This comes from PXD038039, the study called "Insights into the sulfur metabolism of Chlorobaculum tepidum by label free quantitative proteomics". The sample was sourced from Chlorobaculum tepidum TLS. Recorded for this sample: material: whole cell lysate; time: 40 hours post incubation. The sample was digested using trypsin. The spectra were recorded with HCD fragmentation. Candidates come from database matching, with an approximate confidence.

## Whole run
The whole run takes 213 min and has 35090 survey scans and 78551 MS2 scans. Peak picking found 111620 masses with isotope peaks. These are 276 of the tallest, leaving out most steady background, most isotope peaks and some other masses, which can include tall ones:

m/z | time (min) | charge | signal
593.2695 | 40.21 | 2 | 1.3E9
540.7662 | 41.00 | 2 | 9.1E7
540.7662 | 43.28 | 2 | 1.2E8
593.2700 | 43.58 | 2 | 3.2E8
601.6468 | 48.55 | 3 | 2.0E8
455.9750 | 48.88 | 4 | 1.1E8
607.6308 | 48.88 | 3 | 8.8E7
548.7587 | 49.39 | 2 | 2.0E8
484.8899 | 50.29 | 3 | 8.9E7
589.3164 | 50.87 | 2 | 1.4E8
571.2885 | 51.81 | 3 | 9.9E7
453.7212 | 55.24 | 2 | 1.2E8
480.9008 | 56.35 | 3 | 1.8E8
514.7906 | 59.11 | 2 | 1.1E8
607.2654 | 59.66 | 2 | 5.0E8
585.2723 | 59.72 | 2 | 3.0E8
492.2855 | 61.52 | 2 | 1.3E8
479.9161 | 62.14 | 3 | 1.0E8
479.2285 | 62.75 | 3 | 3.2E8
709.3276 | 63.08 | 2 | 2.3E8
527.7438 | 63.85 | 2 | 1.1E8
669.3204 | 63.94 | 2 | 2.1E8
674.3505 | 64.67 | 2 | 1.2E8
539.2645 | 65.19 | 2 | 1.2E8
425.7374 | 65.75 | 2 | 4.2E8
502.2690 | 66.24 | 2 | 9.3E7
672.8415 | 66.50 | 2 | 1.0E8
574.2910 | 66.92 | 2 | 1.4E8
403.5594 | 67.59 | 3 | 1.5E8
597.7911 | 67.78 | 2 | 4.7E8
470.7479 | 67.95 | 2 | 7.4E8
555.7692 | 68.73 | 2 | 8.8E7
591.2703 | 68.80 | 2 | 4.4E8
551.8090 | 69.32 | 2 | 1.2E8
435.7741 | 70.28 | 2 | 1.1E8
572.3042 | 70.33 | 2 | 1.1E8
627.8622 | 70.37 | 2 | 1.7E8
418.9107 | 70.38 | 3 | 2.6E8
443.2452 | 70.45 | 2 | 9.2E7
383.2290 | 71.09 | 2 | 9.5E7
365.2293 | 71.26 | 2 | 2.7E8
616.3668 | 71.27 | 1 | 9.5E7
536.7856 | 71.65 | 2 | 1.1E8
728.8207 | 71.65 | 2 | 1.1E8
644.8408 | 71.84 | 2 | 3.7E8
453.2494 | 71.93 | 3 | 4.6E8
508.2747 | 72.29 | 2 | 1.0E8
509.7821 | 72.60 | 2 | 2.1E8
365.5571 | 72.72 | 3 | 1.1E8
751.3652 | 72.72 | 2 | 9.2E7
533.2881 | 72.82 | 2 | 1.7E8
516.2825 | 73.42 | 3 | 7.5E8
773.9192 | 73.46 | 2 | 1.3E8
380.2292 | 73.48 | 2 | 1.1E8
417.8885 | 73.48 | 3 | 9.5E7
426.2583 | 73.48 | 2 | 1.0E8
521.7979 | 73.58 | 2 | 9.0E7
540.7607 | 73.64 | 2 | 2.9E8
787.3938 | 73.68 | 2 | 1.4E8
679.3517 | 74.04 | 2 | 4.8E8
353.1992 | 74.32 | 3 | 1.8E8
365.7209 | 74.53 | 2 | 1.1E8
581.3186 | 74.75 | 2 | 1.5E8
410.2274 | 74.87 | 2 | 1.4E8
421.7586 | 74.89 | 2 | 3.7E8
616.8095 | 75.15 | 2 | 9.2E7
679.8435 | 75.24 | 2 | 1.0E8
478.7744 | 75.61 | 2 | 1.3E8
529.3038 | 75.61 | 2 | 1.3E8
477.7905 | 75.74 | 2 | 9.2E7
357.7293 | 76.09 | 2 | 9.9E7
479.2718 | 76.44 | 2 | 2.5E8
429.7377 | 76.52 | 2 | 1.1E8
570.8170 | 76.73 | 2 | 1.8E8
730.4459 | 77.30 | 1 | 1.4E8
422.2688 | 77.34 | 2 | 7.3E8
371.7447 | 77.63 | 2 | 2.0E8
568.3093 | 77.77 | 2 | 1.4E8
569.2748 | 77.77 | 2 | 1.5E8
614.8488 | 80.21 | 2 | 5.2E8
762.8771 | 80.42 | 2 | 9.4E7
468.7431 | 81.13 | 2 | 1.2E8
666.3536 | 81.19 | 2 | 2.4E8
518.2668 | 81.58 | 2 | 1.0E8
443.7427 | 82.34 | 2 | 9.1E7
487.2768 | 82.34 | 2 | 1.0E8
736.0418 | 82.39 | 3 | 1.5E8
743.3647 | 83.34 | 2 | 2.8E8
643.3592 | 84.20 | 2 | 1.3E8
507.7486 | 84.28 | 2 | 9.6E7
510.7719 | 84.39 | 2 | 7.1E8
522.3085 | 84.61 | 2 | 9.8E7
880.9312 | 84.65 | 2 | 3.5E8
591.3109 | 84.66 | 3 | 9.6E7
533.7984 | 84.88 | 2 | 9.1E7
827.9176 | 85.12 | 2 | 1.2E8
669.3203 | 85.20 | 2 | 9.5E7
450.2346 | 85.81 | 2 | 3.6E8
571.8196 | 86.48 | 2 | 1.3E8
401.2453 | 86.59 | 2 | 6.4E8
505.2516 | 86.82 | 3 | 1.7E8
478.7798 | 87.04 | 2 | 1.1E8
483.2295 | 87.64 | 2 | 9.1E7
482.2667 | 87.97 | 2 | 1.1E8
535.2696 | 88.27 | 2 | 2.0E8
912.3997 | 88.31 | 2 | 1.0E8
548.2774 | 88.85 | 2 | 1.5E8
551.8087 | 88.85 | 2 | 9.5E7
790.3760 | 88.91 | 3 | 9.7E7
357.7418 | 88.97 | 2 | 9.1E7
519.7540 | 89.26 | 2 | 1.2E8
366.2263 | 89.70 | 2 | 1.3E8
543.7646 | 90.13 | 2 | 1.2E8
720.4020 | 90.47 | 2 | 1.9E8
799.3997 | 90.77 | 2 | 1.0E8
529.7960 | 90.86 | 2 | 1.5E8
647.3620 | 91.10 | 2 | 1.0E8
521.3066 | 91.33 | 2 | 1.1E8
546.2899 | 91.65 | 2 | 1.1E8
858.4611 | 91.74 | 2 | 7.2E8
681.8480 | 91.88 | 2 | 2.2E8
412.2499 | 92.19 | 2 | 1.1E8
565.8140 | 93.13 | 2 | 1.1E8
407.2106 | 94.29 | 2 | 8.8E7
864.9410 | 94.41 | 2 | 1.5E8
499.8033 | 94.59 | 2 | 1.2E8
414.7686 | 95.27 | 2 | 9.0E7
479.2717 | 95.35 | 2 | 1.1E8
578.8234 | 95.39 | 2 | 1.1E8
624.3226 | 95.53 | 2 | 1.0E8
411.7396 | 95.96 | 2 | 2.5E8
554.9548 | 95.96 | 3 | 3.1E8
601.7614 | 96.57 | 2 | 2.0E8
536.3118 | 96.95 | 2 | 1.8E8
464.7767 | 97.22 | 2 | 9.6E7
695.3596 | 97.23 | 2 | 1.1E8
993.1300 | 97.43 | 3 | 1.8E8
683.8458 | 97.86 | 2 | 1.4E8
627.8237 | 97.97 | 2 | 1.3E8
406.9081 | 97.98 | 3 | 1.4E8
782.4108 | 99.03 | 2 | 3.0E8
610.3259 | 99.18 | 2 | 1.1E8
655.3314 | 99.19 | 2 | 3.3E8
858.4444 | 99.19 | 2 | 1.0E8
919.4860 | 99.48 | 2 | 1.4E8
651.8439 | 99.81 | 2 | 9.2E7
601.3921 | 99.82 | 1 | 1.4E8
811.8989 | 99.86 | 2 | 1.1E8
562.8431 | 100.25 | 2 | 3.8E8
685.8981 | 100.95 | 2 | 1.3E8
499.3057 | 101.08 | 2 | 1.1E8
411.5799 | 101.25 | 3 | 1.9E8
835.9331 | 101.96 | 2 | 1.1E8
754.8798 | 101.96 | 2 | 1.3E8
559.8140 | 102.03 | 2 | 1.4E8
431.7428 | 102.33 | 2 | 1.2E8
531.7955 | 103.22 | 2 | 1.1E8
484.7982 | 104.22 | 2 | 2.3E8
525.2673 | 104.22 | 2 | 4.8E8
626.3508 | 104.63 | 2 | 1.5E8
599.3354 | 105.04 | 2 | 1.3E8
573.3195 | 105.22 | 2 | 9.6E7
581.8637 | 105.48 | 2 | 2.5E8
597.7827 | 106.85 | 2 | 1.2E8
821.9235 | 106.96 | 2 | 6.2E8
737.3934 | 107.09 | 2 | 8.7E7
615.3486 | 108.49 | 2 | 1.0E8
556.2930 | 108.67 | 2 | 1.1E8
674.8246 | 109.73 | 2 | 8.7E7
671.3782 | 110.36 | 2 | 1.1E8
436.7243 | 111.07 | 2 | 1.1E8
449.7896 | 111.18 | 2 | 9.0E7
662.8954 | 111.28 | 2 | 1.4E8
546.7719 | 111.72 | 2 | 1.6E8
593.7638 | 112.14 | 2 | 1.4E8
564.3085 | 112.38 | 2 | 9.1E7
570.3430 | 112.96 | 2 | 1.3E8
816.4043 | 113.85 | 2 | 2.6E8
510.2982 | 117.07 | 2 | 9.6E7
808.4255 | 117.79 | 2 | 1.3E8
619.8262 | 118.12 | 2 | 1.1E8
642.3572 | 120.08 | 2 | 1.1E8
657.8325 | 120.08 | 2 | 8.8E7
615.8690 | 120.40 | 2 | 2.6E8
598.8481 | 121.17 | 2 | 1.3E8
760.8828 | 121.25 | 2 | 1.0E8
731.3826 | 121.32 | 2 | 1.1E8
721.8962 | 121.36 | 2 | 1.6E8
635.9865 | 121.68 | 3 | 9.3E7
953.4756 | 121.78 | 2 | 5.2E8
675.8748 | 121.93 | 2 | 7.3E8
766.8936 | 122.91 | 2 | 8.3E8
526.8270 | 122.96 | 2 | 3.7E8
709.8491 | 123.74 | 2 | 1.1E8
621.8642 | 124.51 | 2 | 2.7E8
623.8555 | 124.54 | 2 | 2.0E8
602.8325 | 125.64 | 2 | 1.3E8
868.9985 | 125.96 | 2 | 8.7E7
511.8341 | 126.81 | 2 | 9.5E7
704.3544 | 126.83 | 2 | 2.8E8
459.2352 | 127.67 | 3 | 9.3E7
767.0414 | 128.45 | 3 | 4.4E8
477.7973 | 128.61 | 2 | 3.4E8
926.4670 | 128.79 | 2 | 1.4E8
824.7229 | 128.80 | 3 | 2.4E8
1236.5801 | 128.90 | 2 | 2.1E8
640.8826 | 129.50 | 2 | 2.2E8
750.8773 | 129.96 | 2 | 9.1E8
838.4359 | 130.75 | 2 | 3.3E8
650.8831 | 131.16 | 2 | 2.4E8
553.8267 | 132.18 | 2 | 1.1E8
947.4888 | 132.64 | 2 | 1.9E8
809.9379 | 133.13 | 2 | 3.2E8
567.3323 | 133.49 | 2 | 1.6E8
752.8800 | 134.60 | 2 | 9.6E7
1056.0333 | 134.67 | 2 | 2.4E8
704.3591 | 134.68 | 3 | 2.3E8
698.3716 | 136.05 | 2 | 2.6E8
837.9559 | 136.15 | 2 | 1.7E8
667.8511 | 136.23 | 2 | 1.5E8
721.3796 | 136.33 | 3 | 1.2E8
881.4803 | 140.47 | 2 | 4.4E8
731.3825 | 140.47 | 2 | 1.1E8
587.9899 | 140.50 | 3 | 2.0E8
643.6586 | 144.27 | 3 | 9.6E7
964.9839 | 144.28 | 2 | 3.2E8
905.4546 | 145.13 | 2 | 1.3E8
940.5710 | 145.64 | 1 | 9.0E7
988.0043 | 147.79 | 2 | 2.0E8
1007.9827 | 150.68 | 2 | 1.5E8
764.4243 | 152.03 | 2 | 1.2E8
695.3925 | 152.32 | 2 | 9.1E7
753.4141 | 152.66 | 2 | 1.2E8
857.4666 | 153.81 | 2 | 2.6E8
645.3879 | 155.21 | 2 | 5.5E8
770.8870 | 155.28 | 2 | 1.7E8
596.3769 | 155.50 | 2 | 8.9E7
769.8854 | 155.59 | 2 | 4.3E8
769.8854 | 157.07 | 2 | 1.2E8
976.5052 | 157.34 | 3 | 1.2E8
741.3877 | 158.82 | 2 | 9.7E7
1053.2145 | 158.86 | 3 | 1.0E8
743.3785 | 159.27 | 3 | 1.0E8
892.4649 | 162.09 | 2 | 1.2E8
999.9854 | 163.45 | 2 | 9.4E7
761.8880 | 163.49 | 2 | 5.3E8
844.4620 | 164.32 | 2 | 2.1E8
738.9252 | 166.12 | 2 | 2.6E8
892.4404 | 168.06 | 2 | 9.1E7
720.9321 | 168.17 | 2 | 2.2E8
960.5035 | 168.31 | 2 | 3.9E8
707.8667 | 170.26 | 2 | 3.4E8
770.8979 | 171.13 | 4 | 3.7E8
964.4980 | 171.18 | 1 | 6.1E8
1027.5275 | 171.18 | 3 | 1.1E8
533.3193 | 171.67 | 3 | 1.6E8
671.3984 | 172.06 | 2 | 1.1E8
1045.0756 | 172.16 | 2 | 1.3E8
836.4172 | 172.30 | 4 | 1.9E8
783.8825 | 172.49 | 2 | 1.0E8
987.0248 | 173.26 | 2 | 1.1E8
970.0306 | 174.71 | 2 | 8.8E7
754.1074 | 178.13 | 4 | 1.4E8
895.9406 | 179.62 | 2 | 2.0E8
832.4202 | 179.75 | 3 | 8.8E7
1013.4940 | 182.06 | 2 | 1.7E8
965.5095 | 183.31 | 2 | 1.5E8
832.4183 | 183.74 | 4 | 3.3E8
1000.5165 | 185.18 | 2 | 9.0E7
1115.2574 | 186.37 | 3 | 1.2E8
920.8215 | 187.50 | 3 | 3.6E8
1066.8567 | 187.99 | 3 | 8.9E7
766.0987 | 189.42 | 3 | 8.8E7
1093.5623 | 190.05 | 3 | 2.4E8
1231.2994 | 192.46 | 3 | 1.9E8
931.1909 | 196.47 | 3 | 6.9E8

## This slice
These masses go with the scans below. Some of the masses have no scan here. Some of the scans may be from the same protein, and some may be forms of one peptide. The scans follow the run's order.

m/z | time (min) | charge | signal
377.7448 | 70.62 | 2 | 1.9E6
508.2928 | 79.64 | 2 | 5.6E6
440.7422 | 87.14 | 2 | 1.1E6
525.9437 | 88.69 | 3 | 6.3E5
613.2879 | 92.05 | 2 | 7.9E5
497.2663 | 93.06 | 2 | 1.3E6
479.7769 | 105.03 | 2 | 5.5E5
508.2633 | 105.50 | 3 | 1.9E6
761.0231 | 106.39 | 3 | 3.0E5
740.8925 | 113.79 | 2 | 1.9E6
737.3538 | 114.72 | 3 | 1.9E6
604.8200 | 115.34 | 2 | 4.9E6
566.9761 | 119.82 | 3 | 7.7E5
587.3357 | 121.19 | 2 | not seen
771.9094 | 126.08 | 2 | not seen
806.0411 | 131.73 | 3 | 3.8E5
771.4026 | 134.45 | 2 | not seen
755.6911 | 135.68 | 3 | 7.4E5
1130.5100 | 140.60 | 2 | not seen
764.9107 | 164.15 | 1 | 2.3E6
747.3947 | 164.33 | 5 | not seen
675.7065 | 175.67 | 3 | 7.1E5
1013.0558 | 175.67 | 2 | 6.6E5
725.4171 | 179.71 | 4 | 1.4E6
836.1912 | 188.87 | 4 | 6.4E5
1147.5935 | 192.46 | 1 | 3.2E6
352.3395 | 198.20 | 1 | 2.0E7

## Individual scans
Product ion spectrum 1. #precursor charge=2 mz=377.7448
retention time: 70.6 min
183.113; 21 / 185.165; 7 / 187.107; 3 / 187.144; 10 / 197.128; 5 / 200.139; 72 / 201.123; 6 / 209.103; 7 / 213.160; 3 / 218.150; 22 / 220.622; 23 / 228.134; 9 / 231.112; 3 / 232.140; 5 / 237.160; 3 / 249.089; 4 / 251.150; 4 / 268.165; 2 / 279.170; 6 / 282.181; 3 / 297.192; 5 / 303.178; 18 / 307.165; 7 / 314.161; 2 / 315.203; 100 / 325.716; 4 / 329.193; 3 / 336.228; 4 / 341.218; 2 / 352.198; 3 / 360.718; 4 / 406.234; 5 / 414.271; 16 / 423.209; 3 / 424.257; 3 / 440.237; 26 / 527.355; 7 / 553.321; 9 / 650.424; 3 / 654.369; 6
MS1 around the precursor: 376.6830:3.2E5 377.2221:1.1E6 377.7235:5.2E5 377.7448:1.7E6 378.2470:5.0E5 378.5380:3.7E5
Leading candidate: NILVPAK
Match probability: 98%
Close rivals: none close
From: DNA polymerase III, delta subunit, putative (CT1606, Q8KC20)
Peak identities: 185.165 LV-CO internal | 197.128 VP internal | 200.139 a2 | 201.123 y2-NH3 | 213.160 LV internal | 218.150 y2 | 228.134 b2 | 268.165 VPA internal | 297.192 y3-H2O | 315.203 y3 | 341.218 b3 | 414.271 y4 | 527.355 y5

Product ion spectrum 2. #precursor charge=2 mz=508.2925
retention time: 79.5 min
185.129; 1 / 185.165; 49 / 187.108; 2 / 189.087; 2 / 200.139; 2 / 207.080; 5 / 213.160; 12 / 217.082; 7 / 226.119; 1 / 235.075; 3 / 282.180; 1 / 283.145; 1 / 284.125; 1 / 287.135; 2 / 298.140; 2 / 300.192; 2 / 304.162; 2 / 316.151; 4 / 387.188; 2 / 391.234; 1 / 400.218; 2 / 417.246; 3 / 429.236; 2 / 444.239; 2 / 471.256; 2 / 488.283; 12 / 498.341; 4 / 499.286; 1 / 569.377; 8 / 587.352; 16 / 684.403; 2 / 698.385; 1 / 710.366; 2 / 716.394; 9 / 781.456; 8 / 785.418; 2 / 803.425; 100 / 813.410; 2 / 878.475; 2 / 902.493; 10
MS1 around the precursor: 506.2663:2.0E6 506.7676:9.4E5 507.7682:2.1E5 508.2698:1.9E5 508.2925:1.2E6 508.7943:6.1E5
Leading candidate: LVSEVALER
Match probability: 99%
Close rivals: none close
From: DNA repair protein RadA (radA, Q8KD59)
Peak identities: 185.129 AL internal | 185.165 a2 | 187.108 VS internal | 189.087 SE-CO internal | 213.160 b2 | 217.082 SE internal | 282.180 b3-H2O | 287.135 y2-NH3 | 298.140 VSE-H2O internal | 300.192 b3 | 304.162 y2 | 316.151 VSE internal | 387.188 SEVA internal | 400.218 y3-NH3 | 417.246 y3 | 429.236 b4 | 471.256 y4-NH3 | 488.283 y4 | 499.286 p-H2O++ | 587.352 y5 | 698.385 y6-H2O | 716.394 y6 | 785.418 y7-H2O | 803.425 y7 | 902.493 y8

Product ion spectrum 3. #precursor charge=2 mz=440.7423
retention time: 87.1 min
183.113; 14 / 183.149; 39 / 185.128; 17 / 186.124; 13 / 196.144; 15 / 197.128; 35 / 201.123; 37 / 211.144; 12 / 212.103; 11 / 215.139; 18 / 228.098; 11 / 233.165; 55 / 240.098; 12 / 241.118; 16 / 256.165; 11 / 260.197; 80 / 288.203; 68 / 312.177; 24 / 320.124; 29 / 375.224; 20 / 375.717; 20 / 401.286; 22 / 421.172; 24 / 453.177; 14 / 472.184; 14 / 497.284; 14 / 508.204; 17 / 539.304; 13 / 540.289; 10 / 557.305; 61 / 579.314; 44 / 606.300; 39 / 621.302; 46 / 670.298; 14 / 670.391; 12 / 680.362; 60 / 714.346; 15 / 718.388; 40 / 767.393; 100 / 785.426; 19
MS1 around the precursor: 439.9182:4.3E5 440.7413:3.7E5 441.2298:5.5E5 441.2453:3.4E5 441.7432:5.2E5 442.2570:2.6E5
Leading candidate: ISTGFDLK
Match probability: 99%
Close rivals: none close
From: DNA repair protein RadA (radA, Q8KD59)
Peak identities: 183.113 b2-H2O | 201.123 b2 | 260.197 y2 | 320.124 GFD internal | 375.224 y3 | 421.172 TGFD internal | 579.314 y5 | 680.362 y6 | 767.393 y7

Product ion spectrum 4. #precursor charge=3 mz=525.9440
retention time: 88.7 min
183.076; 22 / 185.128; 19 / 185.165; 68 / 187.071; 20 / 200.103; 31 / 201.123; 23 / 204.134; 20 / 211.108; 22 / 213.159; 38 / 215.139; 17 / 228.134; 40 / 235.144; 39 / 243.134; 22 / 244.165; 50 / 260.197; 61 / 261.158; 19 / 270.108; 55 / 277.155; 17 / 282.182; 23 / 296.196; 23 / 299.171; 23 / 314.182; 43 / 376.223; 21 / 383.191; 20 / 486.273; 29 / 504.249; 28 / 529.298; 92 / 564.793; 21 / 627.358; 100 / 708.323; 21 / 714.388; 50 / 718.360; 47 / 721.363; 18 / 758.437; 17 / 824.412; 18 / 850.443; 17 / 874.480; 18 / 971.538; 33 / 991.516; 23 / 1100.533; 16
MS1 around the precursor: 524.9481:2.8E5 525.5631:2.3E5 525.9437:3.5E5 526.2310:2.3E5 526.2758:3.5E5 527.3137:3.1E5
Leading candidate: VLYVAGEESPNQIR via the M+1 peak
Match probability: 90%
Close rivals: none close
From: DNA repair protein RadA (radA, Q8KD59)
Peak identities: 185.165 a2 | 213.159 b2 | 228.134 VAG internal | 314.182 y5++ | 376.223 b3 | 627.358 y5 | 714.388 y6 | 1100.533 y10

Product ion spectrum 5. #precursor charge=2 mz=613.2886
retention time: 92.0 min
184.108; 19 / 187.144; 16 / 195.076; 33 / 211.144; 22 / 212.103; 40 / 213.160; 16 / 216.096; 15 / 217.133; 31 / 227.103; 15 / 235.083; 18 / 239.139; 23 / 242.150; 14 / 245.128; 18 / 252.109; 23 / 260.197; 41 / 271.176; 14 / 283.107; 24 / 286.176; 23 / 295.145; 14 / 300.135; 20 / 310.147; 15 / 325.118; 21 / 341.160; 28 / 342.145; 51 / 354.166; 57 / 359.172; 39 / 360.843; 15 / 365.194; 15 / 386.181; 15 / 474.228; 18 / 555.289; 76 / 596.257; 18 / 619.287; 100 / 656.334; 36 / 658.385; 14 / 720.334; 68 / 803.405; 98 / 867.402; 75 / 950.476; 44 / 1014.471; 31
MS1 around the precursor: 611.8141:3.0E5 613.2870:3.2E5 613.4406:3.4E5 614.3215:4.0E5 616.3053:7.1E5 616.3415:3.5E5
Leading candidate: NPFFTPAM(+15.99)ER
Match probability: 90%
Close rivals: none close
From: DNA polymerase III, delta subunit, putative (CT1606, Q8KC20)
Peak identities: 184.108 a2 | 195.076 b2-NH3 | 212.103 b2 | 310.147 y5++ | 341.160 b3-H2O | 342.145 b3-NH3 | 359.172 b3 | 555.289 y5-CH4SO | 619.287 y5 | 656.334 y6-CH4SO | 720.334 y6 | 803.405 y7-CH4SO | 867.402 y7 | 950.476 y8-CH4SO | 1014.471 y8

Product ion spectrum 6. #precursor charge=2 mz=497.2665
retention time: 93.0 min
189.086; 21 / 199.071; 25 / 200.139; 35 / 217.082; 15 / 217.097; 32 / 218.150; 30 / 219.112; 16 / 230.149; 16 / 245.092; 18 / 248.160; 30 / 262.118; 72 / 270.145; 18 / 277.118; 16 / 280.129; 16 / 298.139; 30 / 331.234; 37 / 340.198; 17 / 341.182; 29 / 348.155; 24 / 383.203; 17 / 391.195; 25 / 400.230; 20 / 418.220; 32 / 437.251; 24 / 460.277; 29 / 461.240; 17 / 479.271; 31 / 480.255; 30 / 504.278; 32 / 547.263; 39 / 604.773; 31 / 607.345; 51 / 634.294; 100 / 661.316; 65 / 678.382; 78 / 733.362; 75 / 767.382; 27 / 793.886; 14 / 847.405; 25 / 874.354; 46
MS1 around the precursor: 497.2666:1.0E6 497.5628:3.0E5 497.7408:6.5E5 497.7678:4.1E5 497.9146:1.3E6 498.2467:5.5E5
Leading candidate: ESVAFELAK
Match probability: 99%
Close rivals: none close
From: DNA polymerase III, delta subunit, putative (CT1606, Q8KC20)
Peak identities: 189.086 a2 | 199.071 b2-H2O | 200.139 y2-H2O | 217.082 b2 | 218.150 y2 | 298.139 b3-H2O | 331.234 y3 | 348.155 AFE internal | 460.277 y4 | 461.240 AFEL internal | 607.345 y5 | 678.382 y6

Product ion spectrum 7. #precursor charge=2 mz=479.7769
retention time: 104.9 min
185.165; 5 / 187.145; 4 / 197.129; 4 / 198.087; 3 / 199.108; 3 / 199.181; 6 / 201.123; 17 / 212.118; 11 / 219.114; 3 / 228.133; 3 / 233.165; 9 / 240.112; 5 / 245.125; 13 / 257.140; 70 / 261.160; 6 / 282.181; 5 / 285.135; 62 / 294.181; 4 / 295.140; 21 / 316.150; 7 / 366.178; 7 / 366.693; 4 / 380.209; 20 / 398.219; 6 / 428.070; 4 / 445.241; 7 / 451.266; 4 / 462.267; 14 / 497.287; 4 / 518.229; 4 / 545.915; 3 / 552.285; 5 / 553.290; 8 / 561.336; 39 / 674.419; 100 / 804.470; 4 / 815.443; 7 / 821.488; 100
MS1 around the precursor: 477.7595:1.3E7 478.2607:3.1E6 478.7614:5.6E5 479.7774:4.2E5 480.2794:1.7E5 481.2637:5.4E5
Leading candidate: HFIVSLSR
Match probability: 99%
Close rivals: none close
From: DNA polymerase III, delta subunit, putative (CT1606, Q8KC20)
Peak identities: 201.123 SL internal | 233.165 FI-CO internal | 245.125 y2-NH3 | 257.140 a2 | 261.160 FI internal | 285.135 b2 | 380.209 b3-H2O | 398.219 b3 | 445.241 y4-NH3 | 462.267 y4 | 497.287 b4 | 561.336 y5 | 674.419 y6 | 821.488 y7

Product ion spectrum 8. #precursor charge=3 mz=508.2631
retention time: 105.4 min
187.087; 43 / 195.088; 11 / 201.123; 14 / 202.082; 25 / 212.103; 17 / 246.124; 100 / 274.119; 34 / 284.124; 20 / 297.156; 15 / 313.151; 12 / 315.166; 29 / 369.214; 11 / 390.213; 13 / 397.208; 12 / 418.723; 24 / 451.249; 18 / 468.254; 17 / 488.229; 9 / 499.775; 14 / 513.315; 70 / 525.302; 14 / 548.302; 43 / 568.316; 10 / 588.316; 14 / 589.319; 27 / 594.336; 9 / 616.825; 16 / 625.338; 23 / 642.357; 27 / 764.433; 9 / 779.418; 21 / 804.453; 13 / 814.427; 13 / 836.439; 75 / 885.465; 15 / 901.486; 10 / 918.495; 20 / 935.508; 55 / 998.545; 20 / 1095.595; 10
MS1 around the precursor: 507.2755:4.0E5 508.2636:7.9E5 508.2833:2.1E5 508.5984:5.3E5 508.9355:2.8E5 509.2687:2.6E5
Leading candidate: SWNSIVGHEPQLR
Match probability: 99%
Close rivals: none close
From: DNA polymerase III, delta subunit, putative (CT1606, Q8KC20)
Peak identities: 195.088 GH internal | 201.123 SI internal | 202.082 NS internal | 246.124 a2 | 274.119 b2 | 297.156 NSI-H2O internal | 315.166 NSI internal | 390.213 y6++ | 418.723 y7++ | 468.254 y8++ | 513.315 y4 | 568.316 y10++ | 616.825 y11-NH3++ | 625.338 y11++ | 642.357 y5 | 779.418 y6 | 836.439 y7 | 935.508 y8
Probably co-isolated: KLPADIAGVVAHGM(+15.99)K/3 at m/z 508.28, with 488.229 y4 | 525.302 b5 | 814.427 y8 | 885.465 y9 | 998.545 y10

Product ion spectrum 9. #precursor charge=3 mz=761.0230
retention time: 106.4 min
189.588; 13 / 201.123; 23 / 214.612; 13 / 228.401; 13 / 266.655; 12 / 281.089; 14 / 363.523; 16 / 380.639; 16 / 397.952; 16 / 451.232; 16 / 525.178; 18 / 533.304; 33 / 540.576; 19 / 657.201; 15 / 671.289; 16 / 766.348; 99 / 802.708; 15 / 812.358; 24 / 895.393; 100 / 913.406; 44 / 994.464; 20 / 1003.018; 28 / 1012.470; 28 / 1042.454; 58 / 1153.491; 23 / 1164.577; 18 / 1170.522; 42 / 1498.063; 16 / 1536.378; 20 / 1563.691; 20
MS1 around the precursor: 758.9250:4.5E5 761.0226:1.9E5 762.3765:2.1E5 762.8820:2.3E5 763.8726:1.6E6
Leading candidate: ALEHM(+15.99)VDTVVQFEGENYQR
Match probability: 90%
Close rivals: none close
From: DNA repair protein RadA (radA, Q8KD59)
Peak identities: 201.123 TV internal | 451.232 b4 | 766.348 y6 | 812.358 b7 | 895.393 y7 | 913.406 b8 | 994.464 b9-H2O | 1012.470 b9 | 1042.454 y8 | 1153.491 y9-NH3 | 1170.522 y9

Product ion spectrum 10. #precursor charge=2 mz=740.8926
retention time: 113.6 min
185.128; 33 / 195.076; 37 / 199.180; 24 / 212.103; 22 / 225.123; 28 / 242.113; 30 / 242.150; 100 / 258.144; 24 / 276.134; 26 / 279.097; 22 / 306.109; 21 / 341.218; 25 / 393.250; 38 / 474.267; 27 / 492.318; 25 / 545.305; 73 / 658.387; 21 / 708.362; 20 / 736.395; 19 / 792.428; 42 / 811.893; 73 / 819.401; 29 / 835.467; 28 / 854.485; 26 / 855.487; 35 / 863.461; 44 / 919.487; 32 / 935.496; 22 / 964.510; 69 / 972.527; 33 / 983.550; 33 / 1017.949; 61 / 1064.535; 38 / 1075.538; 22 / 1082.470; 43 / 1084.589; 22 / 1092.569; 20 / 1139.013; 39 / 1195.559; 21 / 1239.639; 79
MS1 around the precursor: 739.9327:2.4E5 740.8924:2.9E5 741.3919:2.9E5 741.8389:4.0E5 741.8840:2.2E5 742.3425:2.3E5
Leading candidate: LQFQTAGQDVFVK
Match probability: 99%
Close rivals: none close
From: DNA repair protein RadA (radA, Q8KD59)
Peak identities: 225.123 b2-NH3 | 242.150 b2 | 393.250 y3 | 492.318 y4 | 792.428 y7 | 863.461 y8 | 964.510 y9 | 1075.538 y10-NH3 | 1092.569 y10 | 1239.639 y11

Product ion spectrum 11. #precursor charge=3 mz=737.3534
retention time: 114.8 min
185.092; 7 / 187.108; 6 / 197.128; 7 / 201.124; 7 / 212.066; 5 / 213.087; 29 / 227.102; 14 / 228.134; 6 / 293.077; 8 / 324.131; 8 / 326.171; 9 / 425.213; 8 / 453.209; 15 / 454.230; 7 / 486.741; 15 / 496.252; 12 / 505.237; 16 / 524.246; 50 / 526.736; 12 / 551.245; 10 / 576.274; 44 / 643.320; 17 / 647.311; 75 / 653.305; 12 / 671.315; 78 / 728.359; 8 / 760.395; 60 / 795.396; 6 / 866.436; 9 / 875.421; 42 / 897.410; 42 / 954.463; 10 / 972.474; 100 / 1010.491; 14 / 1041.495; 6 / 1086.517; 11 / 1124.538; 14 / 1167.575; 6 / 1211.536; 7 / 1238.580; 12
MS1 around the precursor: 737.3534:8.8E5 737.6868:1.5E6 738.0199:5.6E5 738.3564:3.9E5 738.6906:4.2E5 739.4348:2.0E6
Leading candidate: SIDHAFPELNNPDIAANTDR
Match probability: 99%
Close rivals: none close
From: DNA polymerase III, delta subunit, putative (CT1606, Q8KC20)
Peak identities: 185.092 PD-CO internal | 201.124 b2 | 213.087 PD internal | 227.102 PE internal | 228.134 LN internal | 324.131 DHA internal | 326.171 PDI internal | 425.213 a4 | 453.209 b4 | 454.230 PELN internal | 486.741 y9++ | 496.252 a5 | 505.237 y4 | 524.246 b5 | 576.274 y5 | 643.320 a6 | 647.311 y6 | 653.305 b6-H2O | 671.315 b6 | 760.395 y7 | 875.421 y8 | 897.410 b8 | 954.463 y9-H2O | 972.474 y9 | 1010.491 b9 | 1086.517 y10 | 1124.538 b10 | 1238.580 b11

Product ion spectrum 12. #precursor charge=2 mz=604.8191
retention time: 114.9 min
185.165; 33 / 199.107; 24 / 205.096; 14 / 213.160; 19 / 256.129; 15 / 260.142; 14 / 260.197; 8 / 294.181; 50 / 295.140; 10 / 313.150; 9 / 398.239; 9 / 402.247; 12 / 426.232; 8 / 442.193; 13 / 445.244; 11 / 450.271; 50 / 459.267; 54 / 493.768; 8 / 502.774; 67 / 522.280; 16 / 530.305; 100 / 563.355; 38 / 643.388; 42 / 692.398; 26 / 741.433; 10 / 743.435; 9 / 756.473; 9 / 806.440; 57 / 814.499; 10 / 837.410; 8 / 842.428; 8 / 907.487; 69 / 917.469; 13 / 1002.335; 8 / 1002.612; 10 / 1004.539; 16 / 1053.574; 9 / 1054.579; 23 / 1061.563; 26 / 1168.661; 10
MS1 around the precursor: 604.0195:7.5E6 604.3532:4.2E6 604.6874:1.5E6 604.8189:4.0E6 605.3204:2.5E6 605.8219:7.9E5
Leading candidate: FGPTNEIGVFK
Match probability: 99%
Close rivals: none close
From: DNA repair protein RadA (radA, Q8KD59)
Peak identities: 199.107 PT internal | 205.096 b2 | 256.129 GPT internal | 294.181 y2 | 295.140 PTN-H2O internal | 313.150 PTN internal | 442.193 PTNE internal | 445.244 y8-H2O++ | 450.271 y4 | 493.768 y9-H2O++ | 502.774 y9++ | 522.280 y10-H2O++ | 563.355 y5 | 692.398 y6 | 806.440 y7 | 907.487 y8 | 1004.539 y9 | 1061.563 y10
Probably co-isolated: VLMKPATPGTGLIAGGAVR/3 at m/z 603.69, with 213.160 b2 | 402.247 y4 | 459.267 y5 | 530.305 y6 | 643.388 y7 | 741.433 b7 | 756.473 y8 | 1053.574 b11

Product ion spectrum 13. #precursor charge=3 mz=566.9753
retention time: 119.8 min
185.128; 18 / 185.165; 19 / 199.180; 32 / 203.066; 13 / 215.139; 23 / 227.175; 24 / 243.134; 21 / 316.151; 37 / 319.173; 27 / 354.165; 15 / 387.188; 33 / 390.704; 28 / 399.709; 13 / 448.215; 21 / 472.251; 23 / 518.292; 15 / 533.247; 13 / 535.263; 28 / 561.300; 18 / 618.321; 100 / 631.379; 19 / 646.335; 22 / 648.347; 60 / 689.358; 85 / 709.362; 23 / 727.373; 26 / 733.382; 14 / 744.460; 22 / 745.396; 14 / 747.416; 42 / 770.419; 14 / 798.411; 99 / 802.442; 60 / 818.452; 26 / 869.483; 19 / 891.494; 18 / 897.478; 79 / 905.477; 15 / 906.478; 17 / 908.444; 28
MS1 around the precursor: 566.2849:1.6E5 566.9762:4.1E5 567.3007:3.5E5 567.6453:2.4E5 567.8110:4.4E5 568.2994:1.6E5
Leading candidate: RTDVPGTAVLAGIEGSR
Match probability: 99%
Close rivals: none close
From: DNA repair protein RadA (radA, Q8KD59)
Peak identities: 185.128 LA internal | 316.151 TDV internal | 319.173 y3 | 387.188 IEGS internal | 390.704 b8-H2O++ | 399.709 b8++ | 448.215 y4 | 472.251 b4 | 561.300 y5 | 618.321 y6 | 689.358 y7 | 709.362 b7-H2O | 727.373 b7 | 770.419 a8 | 798.411 b8 | 802.442 y8 | 869.483 a9 | 897.478 b9
Probably co-isolated: LEM(+15.99)LLETLR/2 at m/z 567.32, with 243.134 b2 | 518.292 y4 | 631.379 y5 | 744.460 y6 | 891.494 y7

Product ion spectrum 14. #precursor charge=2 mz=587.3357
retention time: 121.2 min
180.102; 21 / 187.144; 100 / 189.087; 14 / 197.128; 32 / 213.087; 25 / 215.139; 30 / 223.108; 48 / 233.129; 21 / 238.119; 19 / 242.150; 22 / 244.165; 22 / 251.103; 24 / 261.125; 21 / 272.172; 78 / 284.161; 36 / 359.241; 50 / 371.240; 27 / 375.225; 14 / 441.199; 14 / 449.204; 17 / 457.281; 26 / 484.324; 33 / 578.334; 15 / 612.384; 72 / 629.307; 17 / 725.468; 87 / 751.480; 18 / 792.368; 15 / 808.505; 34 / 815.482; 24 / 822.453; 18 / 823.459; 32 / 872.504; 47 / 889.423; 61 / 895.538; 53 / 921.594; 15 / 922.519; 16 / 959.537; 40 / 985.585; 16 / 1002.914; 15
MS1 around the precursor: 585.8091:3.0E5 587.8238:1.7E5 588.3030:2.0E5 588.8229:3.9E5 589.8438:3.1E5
Leading candidate: STLM(+15.99)LQLVPR
Match probability: 99%
Close rivals: none close
From: DNA repair protein RadA (radA, Q8KD59)
Peak identities: 189.087 b2 | 272.172 y2 | 284.161 b3-H2O | 371.240 y3 | 449.204 b4 | 484.324 y4 | 578.334 p-H2O++ | 612.384 y5 | 725.468 y6 | 808.505 y7-CH4SO | 872.504 y7 | 921.594 y8-CH4SO | 985.585 y8

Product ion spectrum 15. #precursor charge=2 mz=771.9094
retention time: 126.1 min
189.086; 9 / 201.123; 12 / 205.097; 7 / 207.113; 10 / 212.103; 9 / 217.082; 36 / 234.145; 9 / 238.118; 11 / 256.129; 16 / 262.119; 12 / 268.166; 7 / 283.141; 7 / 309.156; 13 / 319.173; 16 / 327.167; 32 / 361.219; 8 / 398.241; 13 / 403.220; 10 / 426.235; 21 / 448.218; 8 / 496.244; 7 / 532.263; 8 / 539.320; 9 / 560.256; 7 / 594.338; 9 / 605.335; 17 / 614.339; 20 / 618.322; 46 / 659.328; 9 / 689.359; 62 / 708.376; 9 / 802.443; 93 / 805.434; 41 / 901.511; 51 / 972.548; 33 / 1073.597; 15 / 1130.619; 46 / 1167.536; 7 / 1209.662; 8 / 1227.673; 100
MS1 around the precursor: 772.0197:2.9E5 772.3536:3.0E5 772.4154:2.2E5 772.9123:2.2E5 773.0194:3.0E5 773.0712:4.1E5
Compared with scan 13, the neutral mass is about 156.10 Da lighter. Shared peaks include that scan's y3, y4, y6, y7 and y8.
Leading candidate: TDVPGTAVLAGIEGSR
Match probability: 99%
Close rivals: none close
From: DNA repair protein RadA (radA, Q8KD59)
Peak identities: 189.086 a2 | 217.082 b2 | 238.118 PGT-H2O internal | 256.129 PGT internal | 319.173 y3 | 327.167 PGTA internal | 426.235 PGTAV internal | 448.218 y4 | 539.320 PGTAVL internal | 605.335 y13-H2O++ | 614.339 y13++ | 618.322 y6 | 689.359 y7 | 802.443 y8 | 901.511 y9 | 972.548 y10 | 1073.597 y11 | 1130.619 y12 | 1209.662 y13-H2O | 1227.673 y13

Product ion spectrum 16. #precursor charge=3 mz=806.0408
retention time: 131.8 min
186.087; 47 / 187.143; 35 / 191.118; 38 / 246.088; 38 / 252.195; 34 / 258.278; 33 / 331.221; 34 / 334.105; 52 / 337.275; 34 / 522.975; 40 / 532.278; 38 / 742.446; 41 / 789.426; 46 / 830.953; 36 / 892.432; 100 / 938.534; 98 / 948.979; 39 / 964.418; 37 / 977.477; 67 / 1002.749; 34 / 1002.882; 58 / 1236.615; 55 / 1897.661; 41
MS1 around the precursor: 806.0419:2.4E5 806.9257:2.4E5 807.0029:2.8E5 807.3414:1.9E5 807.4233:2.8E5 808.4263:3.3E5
Leading candidate: M(+15.99)GEEGLTEVSNPSEFFISDRR
Match probability: 90%
Close rivals: none close
From: DNA repair protein RadA (radA, Q8KD59)
Peak identities: 331.221 y2 | 334.105 b3 | 892.432 y15++ | 948.979 y16++ | 977.477 y17++ | 1236.615 y10-NH3

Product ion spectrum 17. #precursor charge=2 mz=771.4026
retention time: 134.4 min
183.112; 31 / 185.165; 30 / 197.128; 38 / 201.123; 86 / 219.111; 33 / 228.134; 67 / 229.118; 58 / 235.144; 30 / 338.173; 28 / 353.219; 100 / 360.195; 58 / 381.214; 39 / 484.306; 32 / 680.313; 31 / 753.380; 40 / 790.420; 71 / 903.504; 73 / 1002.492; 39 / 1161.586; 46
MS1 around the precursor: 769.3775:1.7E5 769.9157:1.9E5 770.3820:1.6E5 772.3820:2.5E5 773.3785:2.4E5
Leading candidate: (-17.03)-QLGVEELADRPFGK
Match probability: 60%
Close rivals: none close
From: ABC transporter, ATP-binding protein (CT0753, Q8KED6), if the peptide is right
Peak identities: 197.128 a2 | 353.219 a4 | 381.214 b4 | 790.420 y7 | 903.504 y8 | 1161.586 y10

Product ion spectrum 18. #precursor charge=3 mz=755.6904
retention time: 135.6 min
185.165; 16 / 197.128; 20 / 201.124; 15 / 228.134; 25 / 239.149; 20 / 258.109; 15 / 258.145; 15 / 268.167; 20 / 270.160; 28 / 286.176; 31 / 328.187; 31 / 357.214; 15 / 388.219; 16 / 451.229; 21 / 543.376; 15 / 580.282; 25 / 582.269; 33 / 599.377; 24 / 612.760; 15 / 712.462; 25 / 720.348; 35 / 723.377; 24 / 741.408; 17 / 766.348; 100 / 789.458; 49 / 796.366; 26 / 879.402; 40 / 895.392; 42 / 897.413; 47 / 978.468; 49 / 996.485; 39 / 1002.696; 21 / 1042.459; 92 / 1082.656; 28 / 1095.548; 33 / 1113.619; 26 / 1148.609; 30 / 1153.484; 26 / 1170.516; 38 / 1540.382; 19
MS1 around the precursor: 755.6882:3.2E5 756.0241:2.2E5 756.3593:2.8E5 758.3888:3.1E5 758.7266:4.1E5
Compared with scan 9, this peptide measures about 16.00 Da lighter. The peaks in common include scan 9's b4, y6, y7, y8 and y9. Shifted by that mass: scan 9's b7 to 796.366, b8 to 897.413, b9 to 996.485.
Leading candidate: ALEHMVDTVVQFEGENYQR
Match probability: 99%
Close rivals: none close
From: DNA repair protein RadA (radA, Q8KD59)
Peak identities: 201.124 TV internal | 228.134 VQ internal | 286.176 a3 | 451.229 b4 | 580.282 y4 | 582.269 b5 | 766.348 y6 | 796.366 b7 | 879.402 b8-H2O | 895.392 y7 | 897.413 b8 | 978.468 b9-H2O | 996.485 b9 | 1042.459 y8 | 1095.548 b10 | 1153.484 y9-NH3 | 1170.516 y9

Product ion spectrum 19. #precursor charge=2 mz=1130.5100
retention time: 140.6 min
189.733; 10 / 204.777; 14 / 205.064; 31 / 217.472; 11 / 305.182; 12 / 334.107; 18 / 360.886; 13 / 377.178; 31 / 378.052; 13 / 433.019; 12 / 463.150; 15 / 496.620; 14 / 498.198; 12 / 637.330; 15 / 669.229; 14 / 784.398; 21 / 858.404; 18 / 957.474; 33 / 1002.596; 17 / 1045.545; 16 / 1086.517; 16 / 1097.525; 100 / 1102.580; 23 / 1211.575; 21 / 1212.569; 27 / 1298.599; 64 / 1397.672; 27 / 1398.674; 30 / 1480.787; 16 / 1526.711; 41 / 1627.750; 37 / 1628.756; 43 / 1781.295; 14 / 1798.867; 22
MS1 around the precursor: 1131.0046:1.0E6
Leading candidate: M(+15.99)GEEGLTEVSNPSEFFISDR
Match probability: 99%
Close rivals: none close
From: DNA repair protein RadA (radA, Q8KD59)
Peak identities: 205.064 b2 | 334.107 b3 | 377.178 y3 | 463.150 b4 | 637.330 y5 | 784.398 y6 | 1097.525 y9 | 1211.575 y10 | 1212.569 y10 M+1 | 1298.599 y11 | 1397.672 y12 | 1398.674 y12 M+1 | 1526.711 y13 | 1627.750 y14 | 1628.756 y14 M+1

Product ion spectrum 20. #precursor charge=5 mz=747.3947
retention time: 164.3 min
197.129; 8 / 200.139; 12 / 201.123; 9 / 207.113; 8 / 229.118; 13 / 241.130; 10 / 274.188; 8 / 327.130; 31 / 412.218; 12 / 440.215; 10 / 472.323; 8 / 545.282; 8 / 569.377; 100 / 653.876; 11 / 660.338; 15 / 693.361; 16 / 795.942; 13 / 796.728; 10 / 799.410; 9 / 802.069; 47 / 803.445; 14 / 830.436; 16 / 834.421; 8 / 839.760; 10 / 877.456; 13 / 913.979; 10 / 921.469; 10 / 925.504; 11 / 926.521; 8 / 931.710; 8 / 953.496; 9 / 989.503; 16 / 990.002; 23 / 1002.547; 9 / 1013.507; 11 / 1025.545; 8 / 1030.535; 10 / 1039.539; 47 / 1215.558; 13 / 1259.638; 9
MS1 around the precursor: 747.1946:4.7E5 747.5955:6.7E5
Leading candidate: no reliable match
Some peaks fit a peptide that may have been co-isolated: TRPELAMVDSDKGITNLHVPNDIIIDASM(+15.99)PVVVR/5 at m/z 747.20, with 274.188 y2 | 472.323 y4 | 569.377 y5 | 799.410 b7 | 803.445 y7 | 989.503 y9 | 1013.507 b9

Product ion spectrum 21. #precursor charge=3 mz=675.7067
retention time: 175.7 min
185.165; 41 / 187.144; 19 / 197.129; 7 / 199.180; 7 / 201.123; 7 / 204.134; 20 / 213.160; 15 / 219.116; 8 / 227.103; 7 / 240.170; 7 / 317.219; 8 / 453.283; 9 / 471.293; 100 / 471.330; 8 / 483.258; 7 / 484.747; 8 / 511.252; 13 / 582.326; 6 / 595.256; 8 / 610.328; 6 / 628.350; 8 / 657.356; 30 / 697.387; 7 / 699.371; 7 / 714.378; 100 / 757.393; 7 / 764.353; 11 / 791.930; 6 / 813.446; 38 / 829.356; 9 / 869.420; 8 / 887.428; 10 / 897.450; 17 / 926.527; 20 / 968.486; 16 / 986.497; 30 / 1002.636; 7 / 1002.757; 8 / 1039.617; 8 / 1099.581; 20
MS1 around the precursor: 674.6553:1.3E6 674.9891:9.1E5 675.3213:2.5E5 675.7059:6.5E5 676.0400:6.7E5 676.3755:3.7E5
Leading candidate: VLGGGLMEASAILVGGEPGIGK
Match probability: 99%
Close rivals: none close
From: DNA repair protein RadA (radA, Q8KD59)
Peak identities: 185.165 a2 | 204.134 y2 | 213.160 b2 | 227.103 EP internal | 317.219 y3 | 471.293 y5 | 582.326 y6-H2O | 628.350 b7 | 657.356 y7 | 714.378 y8 | 757.393 b8 | 813.446 y9 | 897.450 b10-H2O | 926.527 y10 | 968.486 b11-H2O | 986.497 b11 | 1039.617 y11 | 1099.581 b12

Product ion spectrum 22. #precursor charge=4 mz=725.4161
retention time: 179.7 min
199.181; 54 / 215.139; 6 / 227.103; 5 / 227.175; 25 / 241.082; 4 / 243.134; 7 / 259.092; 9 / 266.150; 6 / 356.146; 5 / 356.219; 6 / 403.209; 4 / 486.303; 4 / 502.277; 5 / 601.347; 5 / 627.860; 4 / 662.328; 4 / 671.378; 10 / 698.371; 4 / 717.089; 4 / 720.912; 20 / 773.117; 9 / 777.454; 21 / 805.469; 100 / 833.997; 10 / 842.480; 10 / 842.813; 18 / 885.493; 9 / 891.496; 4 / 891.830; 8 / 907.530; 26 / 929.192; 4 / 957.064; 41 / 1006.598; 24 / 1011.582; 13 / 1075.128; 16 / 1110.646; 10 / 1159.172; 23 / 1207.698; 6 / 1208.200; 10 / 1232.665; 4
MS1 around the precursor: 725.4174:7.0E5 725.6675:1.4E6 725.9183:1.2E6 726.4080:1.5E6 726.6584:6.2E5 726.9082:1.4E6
Leading candidate: LLEEPPAHVVFILVSSRPESVLPTIR
Match probability: 99%
Close rivals: none close
From: DNA polymerase III, delta subunit, putative (CT1606, Q8KC20)
Peak identities: 199.181 a2 | 215.139 TI internal | 227.103 EP internal | 227.175 b2 | 241.082 EE-H2O internal | 243.134 LE internal | 259.092 EE internal | 266.150 PPA internal | 356.146 EEP internal | 356.219 b3 | 403.209 PPAH internal | 486.303 y4 | 502.277 PPAHV internal | 601.347 PPAHVV internal | 627.860 y11++ | 671.378 y12++ | 717.089 y19+++ | 720.912 y13++ | 773.117 y21+++ | 777.454 y14++ | 805.469 y22+++ | 833.997 y15++ | 891.496 y24+++ | 891.830 y24+++ M+1 | 907.530 y16++ | 929.192 y25+++ | 957.064 y17++ | 1006.598 y18++ | 1011.582 y9 | 1075.128 y19++ | 1110.646 y20++ | 1159.172 y21++ | 1207.698 y22++ | 1208.200 y22++ M+1 | 1232.665 b11

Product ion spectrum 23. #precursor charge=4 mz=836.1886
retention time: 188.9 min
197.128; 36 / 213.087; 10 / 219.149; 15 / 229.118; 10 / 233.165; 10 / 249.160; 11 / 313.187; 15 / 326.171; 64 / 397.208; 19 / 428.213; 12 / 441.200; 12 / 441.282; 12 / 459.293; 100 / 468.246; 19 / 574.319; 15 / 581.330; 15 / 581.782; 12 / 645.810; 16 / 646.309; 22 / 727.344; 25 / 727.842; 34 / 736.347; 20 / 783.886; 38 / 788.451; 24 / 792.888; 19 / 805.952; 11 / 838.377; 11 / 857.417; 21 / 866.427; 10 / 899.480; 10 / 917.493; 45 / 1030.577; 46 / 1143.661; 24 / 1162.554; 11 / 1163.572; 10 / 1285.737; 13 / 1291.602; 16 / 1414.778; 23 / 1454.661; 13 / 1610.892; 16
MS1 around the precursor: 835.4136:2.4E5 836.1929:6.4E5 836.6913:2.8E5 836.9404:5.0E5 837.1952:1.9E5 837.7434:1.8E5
Leading candidate: QTDLLM(+15.99)HPNIEYLFPVEAALLETIDPSKK
Match probability: 90%
Close rivals: none close
From: DNA polymerase III, delta subunit, putative (CT1606, Q8KC20)
Peak identities: 197.128 PV internal | 213.087 b2-NH3 | 229.118 DL internal | 313.187 PSK internal | 326.171 PVE internal | 397.208 PVEA internal | 428.213 DPSK internal | 441.200 b4-NH3 | 441.282 y4-H2O | 459.293 y4 | 468.246 PVEAA internal | 574.319 y5 | 581.330 PVEAAL internal | 581.782 b10-NH3++ | 645.810 b11-H2O++ | 646.309 b11-NH3++ | 727.344 b12-H2O++ | 727.842 b12-H2O++ M+1 | 736.347 b12++ | 783.886 b13-H2O++ | 788.451 y7 | 792.888 b13++ | 805.952 y15++ | 838.377 b7-NH3 | 857.417 b14-H2O++ | 866.427 b14++ | 899.480 y8-H2O | 917.493 y8 | 1030.577 y9 | 1143.661 y10 | 1162.554 b10-NH3 | 1285.737 y12 | 1291.602 b11-NH3 | 1414.778 y13 | 1454.661 b12-NH3 | 1610.892 y15

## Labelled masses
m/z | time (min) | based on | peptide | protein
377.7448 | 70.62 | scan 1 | NILVPAK | DNA polymerase III, delta subunit, putative (Q8KC20)
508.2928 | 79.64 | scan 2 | LVSEVALER | radA
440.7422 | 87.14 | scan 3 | ISTGFDLK | radA
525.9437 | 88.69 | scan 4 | VLYVAGEESPNQIR via the M+1 peak | radA
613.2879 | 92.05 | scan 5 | NPFFTPAM(+15.99)ER | DNA polymerase III, delta subunit, putative (Q8KC20)
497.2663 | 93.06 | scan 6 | ESVAFELAK | DNA polymerase III, delta subunit, putative (Q8KC20)
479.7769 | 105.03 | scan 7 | HFIVSLSR | DNA polymerase III, delta subunit, putative (Q8KC20)
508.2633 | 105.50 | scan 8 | SWNSIVGHEPQLR | DNA polymerase III, delta subunit, putative (Q8KC20)
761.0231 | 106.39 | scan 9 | ALEHM(+15.99)VDTVVQFEGENYQR | radA
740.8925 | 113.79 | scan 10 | LQFQTAGQDVFVK | radA
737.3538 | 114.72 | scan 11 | SIDHAFPELNNPDIAANTDR | DNA polymerase III, delta subunit, putative (Q8KC20)
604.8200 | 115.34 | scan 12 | FGPTNEIGVFK | radA
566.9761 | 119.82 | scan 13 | RTDVPGTAVLAGIEGSR | radA
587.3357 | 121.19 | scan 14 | STLM(+15.99)LQLVPR | radA
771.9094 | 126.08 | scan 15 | TDVPGTAVLAGIEGSR | radA
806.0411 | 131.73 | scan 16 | M(+15.99)GEEGLTEVSNPSEFFISDRR | radA
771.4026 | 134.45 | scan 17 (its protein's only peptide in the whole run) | (-17.03)-QLGVEELADRPFGK (uncertain) | ABC transporter, ATP-binding protein (Q8KED6), if the peptide is right (rests on one peptide)
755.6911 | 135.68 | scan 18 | ALEHMVDTVVQFEGENYQR | radA
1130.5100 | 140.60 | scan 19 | M(+15.99)GEEGLTEVSNPSEFFISDR | radA
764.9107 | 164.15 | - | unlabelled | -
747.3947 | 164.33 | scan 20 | unlabelled | -
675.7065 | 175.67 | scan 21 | VLGGGLMEASAILVGGEPGIGK | radA
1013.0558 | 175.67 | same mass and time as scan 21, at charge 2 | VLGGGLMEASAILVGGEPGIGK | radA
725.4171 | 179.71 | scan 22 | LLEEPPAHVVFILVSSRPESVLPTIR | DNA polymerase III, delta subunit, putative (Q8KC20)
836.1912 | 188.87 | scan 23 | QTDLLM(+15.99)HPNIEYLFPVEAALLETIDPSKK | DNA polymerase III, delta subunit, putative (Q8KC20)
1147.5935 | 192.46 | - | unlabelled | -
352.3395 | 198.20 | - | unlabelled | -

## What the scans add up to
- Scans 1, 5, 6, 7, 8, 11, 22 and 23: 8 peptides of DNA polymerase III, delta subunit, putative (CT1606, Q8KC20). These scans cover residues 2-14, 40-48, 72-100, 122-131, 178-203, 236-243, 278-284 and 322-341 of its 390 residues.
- Scans 2, 3, 4, 9, 10, 12, 13, 14, 15, 16, 18, 19 and 21: 12 peptides of DNA repair protein RadA (radA, Q8KD59). These scans cover residues 81-112, 118-131, 146-154, 225-243, 254-301, 322-329 and 342-354 of its 456 residues.